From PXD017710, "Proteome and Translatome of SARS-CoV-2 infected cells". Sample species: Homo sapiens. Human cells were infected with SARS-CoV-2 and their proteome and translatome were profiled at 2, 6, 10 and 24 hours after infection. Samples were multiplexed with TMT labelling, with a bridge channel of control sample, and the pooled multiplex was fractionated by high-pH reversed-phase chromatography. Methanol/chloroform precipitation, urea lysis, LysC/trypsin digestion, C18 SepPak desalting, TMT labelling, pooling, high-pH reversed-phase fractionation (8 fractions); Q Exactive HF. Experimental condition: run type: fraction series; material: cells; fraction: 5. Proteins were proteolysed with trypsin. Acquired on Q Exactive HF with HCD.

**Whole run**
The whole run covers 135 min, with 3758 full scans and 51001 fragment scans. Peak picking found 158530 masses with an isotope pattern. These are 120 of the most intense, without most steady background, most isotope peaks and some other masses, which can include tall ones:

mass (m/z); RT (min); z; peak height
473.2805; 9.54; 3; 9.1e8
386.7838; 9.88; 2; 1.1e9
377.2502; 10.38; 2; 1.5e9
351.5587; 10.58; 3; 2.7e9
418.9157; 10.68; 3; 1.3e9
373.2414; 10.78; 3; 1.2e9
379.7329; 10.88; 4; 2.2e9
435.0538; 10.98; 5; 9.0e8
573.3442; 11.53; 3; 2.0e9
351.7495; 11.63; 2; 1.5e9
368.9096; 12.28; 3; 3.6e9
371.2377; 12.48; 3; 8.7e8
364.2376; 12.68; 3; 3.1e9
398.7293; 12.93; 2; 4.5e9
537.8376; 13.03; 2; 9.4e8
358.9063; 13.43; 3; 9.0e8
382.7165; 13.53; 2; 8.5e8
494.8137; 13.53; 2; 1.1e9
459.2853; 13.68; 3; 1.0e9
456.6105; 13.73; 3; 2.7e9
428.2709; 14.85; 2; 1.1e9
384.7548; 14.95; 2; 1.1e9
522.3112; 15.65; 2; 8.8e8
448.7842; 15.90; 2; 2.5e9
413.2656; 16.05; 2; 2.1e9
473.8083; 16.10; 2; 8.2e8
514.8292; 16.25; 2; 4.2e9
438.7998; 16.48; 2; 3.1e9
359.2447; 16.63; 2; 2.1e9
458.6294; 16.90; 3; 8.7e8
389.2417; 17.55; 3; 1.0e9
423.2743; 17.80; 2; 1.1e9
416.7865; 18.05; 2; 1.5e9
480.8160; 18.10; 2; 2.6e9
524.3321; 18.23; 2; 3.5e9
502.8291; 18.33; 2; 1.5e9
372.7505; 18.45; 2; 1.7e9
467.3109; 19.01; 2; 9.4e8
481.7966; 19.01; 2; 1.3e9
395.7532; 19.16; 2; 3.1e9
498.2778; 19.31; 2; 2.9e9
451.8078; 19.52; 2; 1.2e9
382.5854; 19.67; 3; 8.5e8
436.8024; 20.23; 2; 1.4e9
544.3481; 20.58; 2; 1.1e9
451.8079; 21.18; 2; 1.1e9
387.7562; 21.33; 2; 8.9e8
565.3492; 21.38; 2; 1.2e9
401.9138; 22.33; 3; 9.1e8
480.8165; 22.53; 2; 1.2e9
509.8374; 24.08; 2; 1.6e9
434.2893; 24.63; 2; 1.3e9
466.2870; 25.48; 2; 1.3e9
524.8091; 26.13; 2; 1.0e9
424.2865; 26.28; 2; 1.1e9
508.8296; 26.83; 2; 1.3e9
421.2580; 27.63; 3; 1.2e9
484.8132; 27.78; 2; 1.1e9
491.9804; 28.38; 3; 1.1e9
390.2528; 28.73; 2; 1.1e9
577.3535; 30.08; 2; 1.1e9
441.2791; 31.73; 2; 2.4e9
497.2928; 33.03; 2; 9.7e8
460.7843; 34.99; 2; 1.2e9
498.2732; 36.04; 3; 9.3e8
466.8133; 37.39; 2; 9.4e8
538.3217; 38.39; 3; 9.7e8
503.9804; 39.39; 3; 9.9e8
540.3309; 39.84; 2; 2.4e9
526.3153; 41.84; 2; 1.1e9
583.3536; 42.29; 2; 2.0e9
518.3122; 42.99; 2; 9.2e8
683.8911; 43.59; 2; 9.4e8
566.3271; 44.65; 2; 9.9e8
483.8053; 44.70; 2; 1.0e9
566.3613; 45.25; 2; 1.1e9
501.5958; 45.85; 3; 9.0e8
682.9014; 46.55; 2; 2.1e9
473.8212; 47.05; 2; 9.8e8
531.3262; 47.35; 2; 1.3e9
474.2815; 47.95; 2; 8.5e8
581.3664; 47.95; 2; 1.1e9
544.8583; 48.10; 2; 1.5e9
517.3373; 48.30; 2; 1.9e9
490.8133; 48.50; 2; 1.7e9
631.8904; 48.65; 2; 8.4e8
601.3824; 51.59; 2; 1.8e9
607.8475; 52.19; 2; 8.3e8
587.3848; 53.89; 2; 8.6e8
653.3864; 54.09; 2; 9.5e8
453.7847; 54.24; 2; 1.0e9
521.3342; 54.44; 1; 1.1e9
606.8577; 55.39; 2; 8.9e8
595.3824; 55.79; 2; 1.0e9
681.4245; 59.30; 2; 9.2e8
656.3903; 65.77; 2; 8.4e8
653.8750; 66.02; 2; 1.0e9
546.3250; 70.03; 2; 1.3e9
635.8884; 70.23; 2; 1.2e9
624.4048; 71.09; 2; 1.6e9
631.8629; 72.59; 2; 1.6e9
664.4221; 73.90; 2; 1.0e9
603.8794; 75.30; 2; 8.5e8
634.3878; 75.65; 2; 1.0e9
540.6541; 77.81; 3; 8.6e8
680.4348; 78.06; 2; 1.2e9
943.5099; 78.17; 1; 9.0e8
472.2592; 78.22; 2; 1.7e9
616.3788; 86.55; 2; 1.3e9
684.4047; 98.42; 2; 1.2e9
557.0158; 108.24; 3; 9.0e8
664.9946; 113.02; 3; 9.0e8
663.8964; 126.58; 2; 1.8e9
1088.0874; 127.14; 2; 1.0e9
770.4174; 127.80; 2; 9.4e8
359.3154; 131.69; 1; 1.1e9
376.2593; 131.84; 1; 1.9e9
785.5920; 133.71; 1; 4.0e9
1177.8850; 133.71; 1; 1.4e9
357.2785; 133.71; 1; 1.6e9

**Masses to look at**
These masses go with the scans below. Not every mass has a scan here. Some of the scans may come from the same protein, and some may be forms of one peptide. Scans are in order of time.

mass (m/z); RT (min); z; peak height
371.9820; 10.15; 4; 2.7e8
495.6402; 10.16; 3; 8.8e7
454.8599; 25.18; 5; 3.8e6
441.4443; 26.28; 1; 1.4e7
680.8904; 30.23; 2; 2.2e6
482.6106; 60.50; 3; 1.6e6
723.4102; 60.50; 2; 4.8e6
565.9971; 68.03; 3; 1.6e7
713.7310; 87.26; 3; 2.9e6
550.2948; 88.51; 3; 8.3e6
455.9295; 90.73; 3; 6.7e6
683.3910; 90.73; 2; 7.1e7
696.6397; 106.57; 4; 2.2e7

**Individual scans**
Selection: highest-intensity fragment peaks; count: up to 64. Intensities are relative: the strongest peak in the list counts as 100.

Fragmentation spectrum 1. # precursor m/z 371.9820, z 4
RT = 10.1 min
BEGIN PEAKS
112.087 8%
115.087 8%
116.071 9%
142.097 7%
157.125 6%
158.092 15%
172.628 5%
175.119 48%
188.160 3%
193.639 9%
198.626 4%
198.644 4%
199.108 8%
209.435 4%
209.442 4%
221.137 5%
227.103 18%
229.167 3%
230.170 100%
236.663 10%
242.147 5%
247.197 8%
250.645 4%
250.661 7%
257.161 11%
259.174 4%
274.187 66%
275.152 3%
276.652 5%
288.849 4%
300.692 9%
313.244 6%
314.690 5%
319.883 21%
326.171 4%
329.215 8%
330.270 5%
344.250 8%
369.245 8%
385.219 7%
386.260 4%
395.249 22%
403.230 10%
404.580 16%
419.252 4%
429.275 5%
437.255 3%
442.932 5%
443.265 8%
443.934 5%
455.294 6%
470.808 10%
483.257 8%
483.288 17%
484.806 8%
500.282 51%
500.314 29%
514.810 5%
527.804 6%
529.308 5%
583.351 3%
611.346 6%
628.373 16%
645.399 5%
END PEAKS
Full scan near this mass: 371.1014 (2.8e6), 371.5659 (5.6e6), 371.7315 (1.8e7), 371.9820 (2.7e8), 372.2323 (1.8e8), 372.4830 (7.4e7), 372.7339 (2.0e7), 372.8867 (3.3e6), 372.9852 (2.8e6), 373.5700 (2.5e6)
Peak labels:
y_1 +R: 175.119
y_2 +V: 274.187
y_3 +E: 403.230
y_4 +P: 500.282
y_4^2+: 250.645
y_5^2+ +K(tmt): 429.275
b_1^2+ +(tmt)-R: 193.639
b_2 +N: 500.314
b_2^2+: 250.661
b_3 +Q: 628.373
b_3^2+: 314.690
b_4^3+ +K(tmt): 329.215
b_6^3+ +PE: 404.580
y_1-NH3: 158.092
y_2-NH3: 257.161
y_3-H2O: 385.219
y_4-NH3: 483.257
b_2-NH3: 483.288
b_2-NH3^2+: 242.147
b_3-NH3: 611.346
b_4-NH3^2+: 484.806
internal PE-CO: 199.108
internal PE: 227.103
internal PEV: 326.171
R-NH3 immonium: 112.087
intact tag: 230.170
Candidate: (tmt)-RNQK(tmt)PEVR
P(correct): 99%
Other contenders: nothing close
From: Large ribosomal subunit protein eL24 (RPL24, P83731)

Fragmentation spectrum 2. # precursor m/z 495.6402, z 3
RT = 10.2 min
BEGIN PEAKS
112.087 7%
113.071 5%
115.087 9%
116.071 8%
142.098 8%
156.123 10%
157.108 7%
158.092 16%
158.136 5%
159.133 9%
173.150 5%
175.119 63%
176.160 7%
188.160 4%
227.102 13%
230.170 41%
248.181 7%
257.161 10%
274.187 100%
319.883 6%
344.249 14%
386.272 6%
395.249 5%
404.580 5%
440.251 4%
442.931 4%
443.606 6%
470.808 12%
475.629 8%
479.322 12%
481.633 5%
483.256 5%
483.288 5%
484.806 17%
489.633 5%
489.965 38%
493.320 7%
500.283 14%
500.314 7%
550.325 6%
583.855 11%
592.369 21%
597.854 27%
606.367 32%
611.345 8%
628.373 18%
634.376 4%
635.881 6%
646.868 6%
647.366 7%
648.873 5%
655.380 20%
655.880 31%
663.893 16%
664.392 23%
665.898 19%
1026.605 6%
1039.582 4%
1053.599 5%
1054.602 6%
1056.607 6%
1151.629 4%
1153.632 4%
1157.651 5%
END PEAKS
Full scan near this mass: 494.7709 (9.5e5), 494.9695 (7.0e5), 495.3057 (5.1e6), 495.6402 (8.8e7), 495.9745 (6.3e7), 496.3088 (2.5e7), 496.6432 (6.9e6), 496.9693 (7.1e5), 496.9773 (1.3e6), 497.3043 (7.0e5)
Same neutral mass as scan 1, in a different charge state and at about the same time. Shared peaks include scan 1's b_2, b_3, y_1, y_2 and y_4.
Peak labels:
y_1 +R: 175.119
y_2 +V: 274.187
y_4 +PE: 500.283
y_7^2+ +NQK(tmt): 550.325
b_1 +(tmt)-R: 386.272
b_2 +N: 500.314
b_3 +Q: 628.373
b_4^2+ +K(tmt): 493.320
b_6^2+ +PE: 606.367
y_1-H2O: 157.108
y_1-NH3: 158.092
y_2-NH3: 257.161
y_4-NH3: 483.256
b_2-NH3: 483.288
b_3-NH3: 611.345
b_4-NH3^2+: 484.806
b_6-NH3^2+: 597.854
prec-H2O^3+: 489.633
prec-NH3^3+: 489.965
internal PE: 227.102
R-NH3 immonium: 112.087
intact tag: 230.170
Candidate: (tmt)-RNQK(tmt)PEVR
P(correct): 99%
Other contenders: nothing close
From: Large ribosomal subunit protein eL24 (RPL24, P83731)

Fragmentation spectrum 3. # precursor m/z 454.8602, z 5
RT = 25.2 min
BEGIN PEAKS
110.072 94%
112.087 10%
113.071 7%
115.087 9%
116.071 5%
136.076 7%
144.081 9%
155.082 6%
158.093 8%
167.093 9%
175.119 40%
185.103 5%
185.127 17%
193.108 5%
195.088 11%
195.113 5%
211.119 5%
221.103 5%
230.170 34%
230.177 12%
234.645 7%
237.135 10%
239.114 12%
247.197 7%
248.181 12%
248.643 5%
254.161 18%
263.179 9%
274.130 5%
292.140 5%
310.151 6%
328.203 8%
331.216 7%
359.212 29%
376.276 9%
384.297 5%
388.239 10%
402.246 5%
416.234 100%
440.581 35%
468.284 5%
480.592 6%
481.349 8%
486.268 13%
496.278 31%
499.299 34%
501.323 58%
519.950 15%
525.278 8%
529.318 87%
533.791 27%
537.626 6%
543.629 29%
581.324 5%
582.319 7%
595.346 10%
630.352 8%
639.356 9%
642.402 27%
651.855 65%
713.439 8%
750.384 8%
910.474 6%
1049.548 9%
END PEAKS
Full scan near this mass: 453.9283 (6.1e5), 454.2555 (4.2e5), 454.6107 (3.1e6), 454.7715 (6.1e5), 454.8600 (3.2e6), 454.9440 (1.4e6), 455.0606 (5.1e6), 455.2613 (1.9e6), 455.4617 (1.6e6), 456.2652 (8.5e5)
Peak labels:
y_1 +R: 175.119
y_4 +GVA: 402.246
y_5 +P: 499.299
y_6^2+ +R: 328.203
y_10^2+: 533.791
y_12^3+ +PR: 440.581
y_13^3+ +H: 486.268
y_14^3+ +T: 519.950
y_15^3+ +A: 543.629
y_16^3+ +L: 581.324
b_1 +(tmt)-E: 359.212
b_2 +G: 416.234
b_3 +L: 529.318
b_4 +L: 642.402
b_5 +A: 713.439
b_12^3+: 496.278
y_1-NH3: 158.093
y_10-NH3: 1049.548
y_10-NH3^2+: 525.278
y_12-NH3^2+: 651.855
a_1: 331.216
a_2: 388.239
a_3: 501.323
internal PG: 155.082
internal LA: 185.127
internal TH-CO: 211.119
internal TH-H2O: 221.103
internal TH: 239.114
internal PR: 254.161
internal ATH-H2O: 292.140
internal ATH: 310.151
H immonium: 110.072
R-NH3 immonium: 112.087
intact tag: 230.170
Candidate: (tmt)-EGLLATHPRPGQERPGVAR
P(correct): 99%
Other contenders: nothing close
From: Microtubule-associated protein 1S (MAP1S, Q66K74)

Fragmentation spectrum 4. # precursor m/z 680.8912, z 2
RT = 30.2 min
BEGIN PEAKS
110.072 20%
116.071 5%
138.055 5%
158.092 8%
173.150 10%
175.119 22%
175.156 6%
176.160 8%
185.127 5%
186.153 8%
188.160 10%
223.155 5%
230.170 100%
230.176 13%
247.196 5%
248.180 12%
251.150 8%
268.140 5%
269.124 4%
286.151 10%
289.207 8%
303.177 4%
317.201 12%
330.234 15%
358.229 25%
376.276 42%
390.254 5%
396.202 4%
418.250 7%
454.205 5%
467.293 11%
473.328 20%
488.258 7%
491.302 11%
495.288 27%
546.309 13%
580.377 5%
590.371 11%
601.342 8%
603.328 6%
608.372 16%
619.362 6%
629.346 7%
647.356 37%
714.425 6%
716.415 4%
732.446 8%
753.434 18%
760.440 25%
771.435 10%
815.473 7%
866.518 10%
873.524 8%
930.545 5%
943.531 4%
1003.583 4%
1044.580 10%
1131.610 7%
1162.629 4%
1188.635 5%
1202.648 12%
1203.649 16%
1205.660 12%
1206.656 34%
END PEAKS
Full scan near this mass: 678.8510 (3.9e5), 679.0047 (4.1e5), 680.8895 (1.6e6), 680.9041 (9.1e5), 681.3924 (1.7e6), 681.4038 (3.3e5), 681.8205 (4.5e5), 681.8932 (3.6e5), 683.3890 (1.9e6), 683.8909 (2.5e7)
Peak labels:
y_1 +R: 175.119
y_2 +Q: 303.177
y_4 +GQ: 488.258
y_5 +L: 601.342
y_6 +I: 714.425
y_7 +T: 815.473
y_8 +Q: 943.531
y_9 +T: 1044.580
b_1 +(tmt)-S: 317.201
b_2 +T: 418.250
b_3 +Q: 546.309
b_4 +T: 647.356
b_5 +I: 760.440
b_6 +L: 873.524
b_7 +G: 930.545
y_1-NH3: 158.092
y_2-NH3: 286.151
b_4-H2O: 629.346
a_1: 289.207
a_2: 390.254
a_4: 619.362
a_5: 732.446
intact tag: 230.170
Candidate: (tmt)-STQTILGQQR
P(correct): 99%
Other contenders: nothing close
From: Genetic suppressor element 1 (GSE1, Q14687)

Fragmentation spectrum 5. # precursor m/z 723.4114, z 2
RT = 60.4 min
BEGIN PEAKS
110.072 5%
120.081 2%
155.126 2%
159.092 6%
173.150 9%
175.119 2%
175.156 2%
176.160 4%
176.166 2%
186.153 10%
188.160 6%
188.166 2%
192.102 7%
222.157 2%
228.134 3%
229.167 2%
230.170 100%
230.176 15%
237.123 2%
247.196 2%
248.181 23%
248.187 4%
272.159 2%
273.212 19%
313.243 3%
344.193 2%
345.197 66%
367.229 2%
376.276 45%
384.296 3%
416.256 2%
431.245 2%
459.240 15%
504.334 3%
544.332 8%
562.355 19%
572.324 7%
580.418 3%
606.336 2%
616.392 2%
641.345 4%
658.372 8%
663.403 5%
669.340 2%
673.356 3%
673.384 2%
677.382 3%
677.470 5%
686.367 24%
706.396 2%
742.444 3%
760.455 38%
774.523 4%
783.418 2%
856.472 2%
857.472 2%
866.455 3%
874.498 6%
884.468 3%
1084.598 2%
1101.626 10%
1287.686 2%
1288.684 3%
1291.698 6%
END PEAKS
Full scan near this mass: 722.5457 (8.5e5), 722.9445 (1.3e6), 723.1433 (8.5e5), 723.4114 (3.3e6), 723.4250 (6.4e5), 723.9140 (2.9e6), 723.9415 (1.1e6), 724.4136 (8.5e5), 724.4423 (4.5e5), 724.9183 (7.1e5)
Peak labels:
y_1 +K(tmt): 376.276
y_2 +W: 562.355
y_3 +T: 663.403
y_4 +P: 760.455
y_5 +N: 874.498
y_7 +NL: 1101.626
b_1 +(tmt)-N(deam): 345.197
b_2 +N: 459.240
b_3 +L: 572.324
b_4 +N: 686.367
b_5 +P: 783.418
b_6 +T: 884.468
y_4-H2O: 742.444
y_5-NH3: 857.472
y_7-NH3: 1084.598
b_4-NH3: 669.340
b_6-H2O: 866.455
a_2: 431.245
a_3: 544.332
a_4: 658.372
a_6: 856.472
internal NL: 228.134
W immonium: 159.092
intact tag: 230.170
Candidate: (tmt)-N(deam)NLNPTWK(tmt)
P(correct): 99%
Other contenders: nothing close
From: Copine-1 (CPNE1, Q99829)

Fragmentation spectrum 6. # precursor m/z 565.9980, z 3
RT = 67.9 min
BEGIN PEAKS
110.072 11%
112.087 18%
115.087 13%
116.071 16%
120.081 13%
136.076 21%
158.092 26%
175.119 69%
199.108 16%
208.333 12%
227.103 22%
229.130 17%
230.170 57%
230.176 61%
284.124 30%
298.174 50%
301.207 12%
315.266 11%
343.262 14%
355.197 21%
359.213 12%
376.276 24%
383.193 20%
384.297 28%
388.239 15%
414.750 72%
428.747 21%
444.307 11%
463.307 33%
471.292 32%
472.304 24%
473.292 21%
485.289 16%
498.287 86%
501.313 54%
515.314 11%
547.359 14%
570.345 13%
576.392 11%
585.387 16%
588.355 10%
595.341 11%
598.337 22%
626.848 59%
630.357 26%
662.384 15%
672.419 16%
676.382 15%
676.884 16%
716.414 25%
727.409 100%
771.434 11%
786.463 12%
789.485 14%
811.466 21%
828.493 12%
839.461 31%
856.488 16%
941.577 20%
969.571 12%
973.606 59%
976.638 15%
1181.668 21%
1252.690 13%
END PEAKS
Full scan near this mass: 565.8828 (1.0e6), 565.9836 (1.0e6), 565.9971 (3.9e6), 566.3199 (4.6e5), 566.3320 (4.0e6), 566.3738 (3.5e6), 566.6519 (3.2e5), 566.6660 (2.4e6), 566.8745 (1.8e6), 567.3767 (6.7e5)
Peak labels:
y_1 +R: 175.119
y_5: 501.313
y_6 +E: 630.357
y_7 +P: 727.409
y_11: 1181.668
b_1 +(tmt)-E: 359.213
b_2 +R: 515.314
b_5 +PPF: 856.488
b_5^2+: 428.747
b_6 +I: 969.571
b_6^2+: 485.289
b_8^2+ +PE: 598.337
b_9 +G: 1252.690
b_9^2+: 626.848
b_10^2+ +V: 676.382
y_1-NH3: 158.092
y_2-NH3: 229.130
b_2-NH3: 498.287
b_3-NH3: 595.341
b_3-NH3^2+: 298.174
b_5-NH3: 839.461
a_5: 828.493
a_6: 941.577
internal PE-CO: 199.108
internal PE: 227.103
internal PEG: 284.124
internal PEGV: 383.193
R-NH3 immonium: 112.087
F immonium: 120.081
intact tag: 230.170
b_10^2+ 13C: 676.884
Candidate: (tmt)-ERPPFIPEGVVAR
P(correct): 99%
Other contenders: nothing close
From: GTP-binding protein 4 (GTPBP4, Q9BZE4)

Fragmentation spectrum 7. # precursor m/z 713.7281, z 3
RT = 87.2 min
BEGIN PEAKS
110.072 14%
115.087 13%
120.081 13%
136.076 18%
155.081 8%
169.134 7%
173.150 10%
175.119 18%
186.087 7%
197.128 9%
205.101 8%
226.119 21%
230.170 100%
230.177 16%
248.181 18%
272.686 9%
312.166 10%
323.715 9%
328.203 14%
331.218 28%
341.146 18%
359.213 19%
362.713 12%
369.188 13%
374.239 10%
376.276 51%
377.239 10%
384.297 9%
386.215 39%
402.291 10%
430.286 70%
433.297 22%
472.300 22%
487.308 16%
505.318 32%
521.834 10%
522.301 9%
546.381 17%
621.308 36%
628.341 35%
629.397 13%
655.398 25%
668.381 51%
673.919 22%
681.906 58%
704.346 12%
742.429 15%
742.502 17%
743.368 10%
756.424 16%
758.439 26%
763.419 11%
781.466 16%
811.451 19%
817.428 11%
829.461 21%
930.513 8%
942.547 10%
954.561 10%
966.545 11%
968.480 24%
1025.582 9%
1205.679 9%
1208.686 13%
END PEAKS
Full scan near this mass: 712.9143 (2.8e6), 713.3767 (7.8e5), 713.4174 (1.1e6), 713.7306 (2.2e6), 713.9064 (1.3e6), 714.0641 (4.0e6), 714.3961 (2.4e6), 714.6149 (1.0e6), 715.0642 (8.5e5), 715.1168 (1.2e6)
Peak labels:
y_1 +R: 175.119
y_4 +GPG: 386.215
y_6 +LE: 628.341
y_7 +D: 743.368
y_9 +PQ: 968.480
b_1 +(tmt)-F: 377.239
b_3^2+ +LR: 323.715
b_11^2+: 756.424
y_3-NH3: 312.166
y_4-NH3: 369.188
b_3-NH3: 629.397
b_4-NH3: 758.439
b_6-NH3: 954.561
F immonium: 120.081
intact tag: 230.170
Candidate: (tmt)-FLREPVVTPQDLEGPGR
P(correct): 90%
Other contenders: nothing close
From: Microtubule-associated protein 1S (MAP1S, Q66K74)

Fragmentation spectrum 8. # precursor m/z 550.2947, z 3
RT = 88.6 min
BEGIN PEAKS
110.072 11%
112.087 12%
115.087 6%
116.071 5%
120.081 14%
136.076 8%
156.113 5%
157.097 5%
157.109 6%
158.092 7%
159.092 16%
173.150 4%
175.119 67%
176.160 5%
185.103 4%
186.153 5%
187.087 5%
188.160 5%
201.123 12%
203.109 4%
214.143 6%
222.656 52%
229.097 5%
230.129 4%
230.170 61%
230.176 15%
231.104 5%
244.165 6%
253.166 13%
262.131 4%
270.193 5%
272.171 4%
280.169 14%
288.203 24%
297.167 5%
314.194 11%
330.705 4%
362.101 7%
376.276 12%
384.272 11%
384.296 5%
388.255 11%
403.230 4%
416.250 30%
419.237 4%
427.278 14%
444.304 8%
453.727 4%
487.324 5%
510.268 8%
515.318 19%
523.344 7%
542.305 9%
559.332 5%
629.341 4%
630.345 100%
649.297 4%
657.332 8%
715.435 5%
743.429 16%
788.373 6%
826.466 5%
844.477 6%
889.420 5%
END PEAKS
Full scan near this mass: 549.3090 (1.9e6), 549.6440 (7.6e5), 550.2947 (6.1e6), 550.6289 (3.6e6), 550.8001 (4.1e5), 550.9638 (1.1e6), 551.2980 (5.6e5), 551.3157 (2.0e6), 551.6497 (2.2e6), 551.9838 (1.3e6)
Peak labels:
y_1 +R: 175.119
y_3 +IR: 444.304
y_3^2+: 222.656
y_4 +D: 559.332
y_4^2+: 280.169
y_7^2+ +TMD: 453.727
y_8^2+ +L: 510.268
b_1 +(tmt)-W: 416.250
b_2 +V: 515.318
b_3 +D: 630.345
b_4 +L: 743.429
b_5 +T: 844.477
y_1-H2O: 157.109
y_1-NH3: 158.092
y_2-NH3: 314.194
y_3-NH3: 427.278
y_3-NH3^2+: 214.143
y_4-NH3: 542.305
y_5-NH3: 657.332
y_6-NH3: 788.373
y_7-NH3: 889.420
b_5-H2O: 826.466
a_1: 388.255
a_2: 487.324
a_4: 715.435
internal IR: 270.193
internal MDD: 362.101
R-NH3 immonium: 112.087
W immonium: 159.092
intact tag: 230.170
Candidate: (tmt)-WVDLTMDDIRR
P(correct): 99%
Other contenders: nothing close
From: Phosphatidylinositol transfer protein alpha isoform (PITPNA, Q00169)

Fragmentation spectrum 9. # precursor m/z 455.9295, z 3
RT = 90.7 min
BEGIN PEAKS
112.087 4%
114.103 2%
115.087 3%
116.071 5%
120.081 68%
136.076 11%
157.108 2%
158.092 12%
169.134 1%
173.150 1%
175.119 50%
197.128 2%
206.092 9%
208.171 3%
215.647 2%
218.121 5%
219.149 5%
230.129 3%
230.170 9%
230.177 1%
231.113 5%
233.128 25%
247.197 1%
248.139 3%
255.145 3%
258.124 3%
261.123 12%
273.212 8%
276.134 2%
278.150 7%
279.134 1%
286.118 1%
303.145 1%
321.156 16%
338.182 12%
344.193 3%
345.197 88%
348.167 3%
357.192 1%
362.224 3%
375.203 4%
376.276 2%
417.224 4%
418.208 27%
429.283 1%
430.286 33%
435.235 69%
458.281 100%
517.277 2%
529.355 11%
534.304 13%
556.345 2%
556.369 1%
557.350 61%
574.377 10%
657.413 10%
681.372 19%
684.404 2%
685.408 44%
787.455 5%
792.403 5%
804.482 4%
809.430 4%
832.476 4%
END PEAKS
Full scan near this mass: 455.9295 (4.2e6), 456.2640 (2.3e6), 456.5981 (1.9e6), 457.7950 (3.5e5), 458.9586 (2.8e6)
Peak labels:
y_1 +R: 175.119
y_2 +Y: 338.182
y_3 +P: 435.235
y_3^2+: 218.121
y_4 +V: 534.304
y_5 +F: 681.372
y_6 +Q: 809.430
b_1 +(tmt)-D: 345.197
b_2 +I: 458.281
b_3 +V: 557.350
b_4 +Q: 685.408
b_5 +F: 832.476
y_1-H2O: 157.108
y_1-NH3: 158.092
y_2-NH3: 321.156
y_3-H2O: 417.224
y_3-NH3: 418.208
y_4-NH3: 517.277
y_6-NH3: 792.403
a_2: 430.286
a_3: 529.355
a_4: 657.413
a_5: 804.482
internal VP-CO: 169.134
internal VP: 197.128
internal PY-CO: 233.128
internal QF-CO: 248.139
internal PY: 261.123
internal QF: 276.134
internal VQF: 375.203
R-NH3 immonium: 112.087
F immonium: 120.081
Y immonium: 136.076
intact tag: 230.170
Candidate: (tmt)-DIVQFVPYR
P(correct): 99%
Other contenders: nothing close
From: Copine-1 (CPNE1, Q99829)

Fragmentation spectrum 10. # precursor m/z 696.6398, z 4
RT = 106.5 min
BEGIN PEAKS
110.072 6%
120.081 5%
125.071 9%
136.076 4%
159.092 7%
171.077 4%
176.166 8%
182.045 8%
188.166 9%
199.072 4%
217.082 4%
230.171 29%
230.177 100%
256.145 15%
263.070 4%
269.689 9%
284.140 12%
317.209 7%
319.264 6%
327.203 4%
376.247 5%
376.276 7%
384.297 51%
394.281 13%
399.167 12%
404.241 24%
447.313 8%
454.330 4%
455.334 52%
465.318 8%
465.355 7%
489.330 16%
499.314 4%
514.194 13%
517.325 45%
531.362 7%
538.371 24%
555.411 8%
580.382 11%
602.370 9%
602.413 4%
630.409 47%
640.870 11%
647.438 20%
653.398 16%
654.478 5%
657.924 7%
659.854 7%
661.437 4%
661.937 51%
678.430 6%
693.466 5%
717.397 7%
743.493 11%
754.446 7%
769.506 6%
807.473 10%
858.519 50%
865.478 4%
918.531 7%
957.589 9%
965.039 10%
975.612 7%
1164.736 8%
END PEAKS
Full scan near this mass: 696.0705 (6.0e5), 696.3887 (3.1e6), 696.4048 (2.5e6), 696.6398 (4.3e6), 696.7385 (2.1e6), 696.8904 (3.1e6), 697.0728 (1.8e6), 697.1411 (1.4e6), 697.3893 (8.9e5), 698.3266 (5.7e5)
Peak labels: no ion series assigned
Candidate: unknown

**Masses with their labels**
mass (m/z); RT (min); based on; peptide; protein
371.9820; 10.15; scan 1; (tmt)-RNQK(tmt)PEVR; RPL24
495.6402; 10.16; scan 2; (tmt)-RNQK(tmt)PEVR; RPL24
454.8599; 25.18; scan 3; (tmt)-EGLLATHPRPGQERPGVAR; MAP1S
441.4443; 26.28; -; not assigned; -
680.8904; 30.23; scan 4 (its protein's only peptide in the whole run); (tmt)-STQTILGQQR; GSE1 (rests on one peptide)
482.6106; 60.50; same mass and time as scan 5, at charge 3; (tmt)-N(deam)NLNPTWK(tmt); CPNE1
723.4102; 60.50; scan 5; (tmt)-N(deam)NLNPTWK(tmt); CPNE1
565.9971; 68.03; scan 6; (tmt)-ERPPFIPEGVVAR; GTPBP4
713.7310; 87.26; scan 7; (tmt)-FLREPVVTPQDLEGPGR; MAP1S
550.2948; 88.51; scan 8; (tmt)-WVDLTMDDIRR; PITPNA
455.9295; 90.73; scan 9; (tmt)-DIVQFVPYR; CPNE1
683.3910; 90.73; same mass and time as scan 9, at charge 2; (tmt)-DIVQFVPYR; CPNE1
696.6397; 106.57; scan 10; not assigned; -

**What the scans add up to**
- Scans 3 and 7: 2 peptides of Microtubule-associated protein 1S (MAP1S, Q66K74). These scans cover residues 453-469 and 485-503 of its 1059 residues.
- Scans 5 and 9: 2 peptides of Copine-1 (CPNE1, Q99829). These scans cover residues 183-190 and 479-487 of its 537 residues.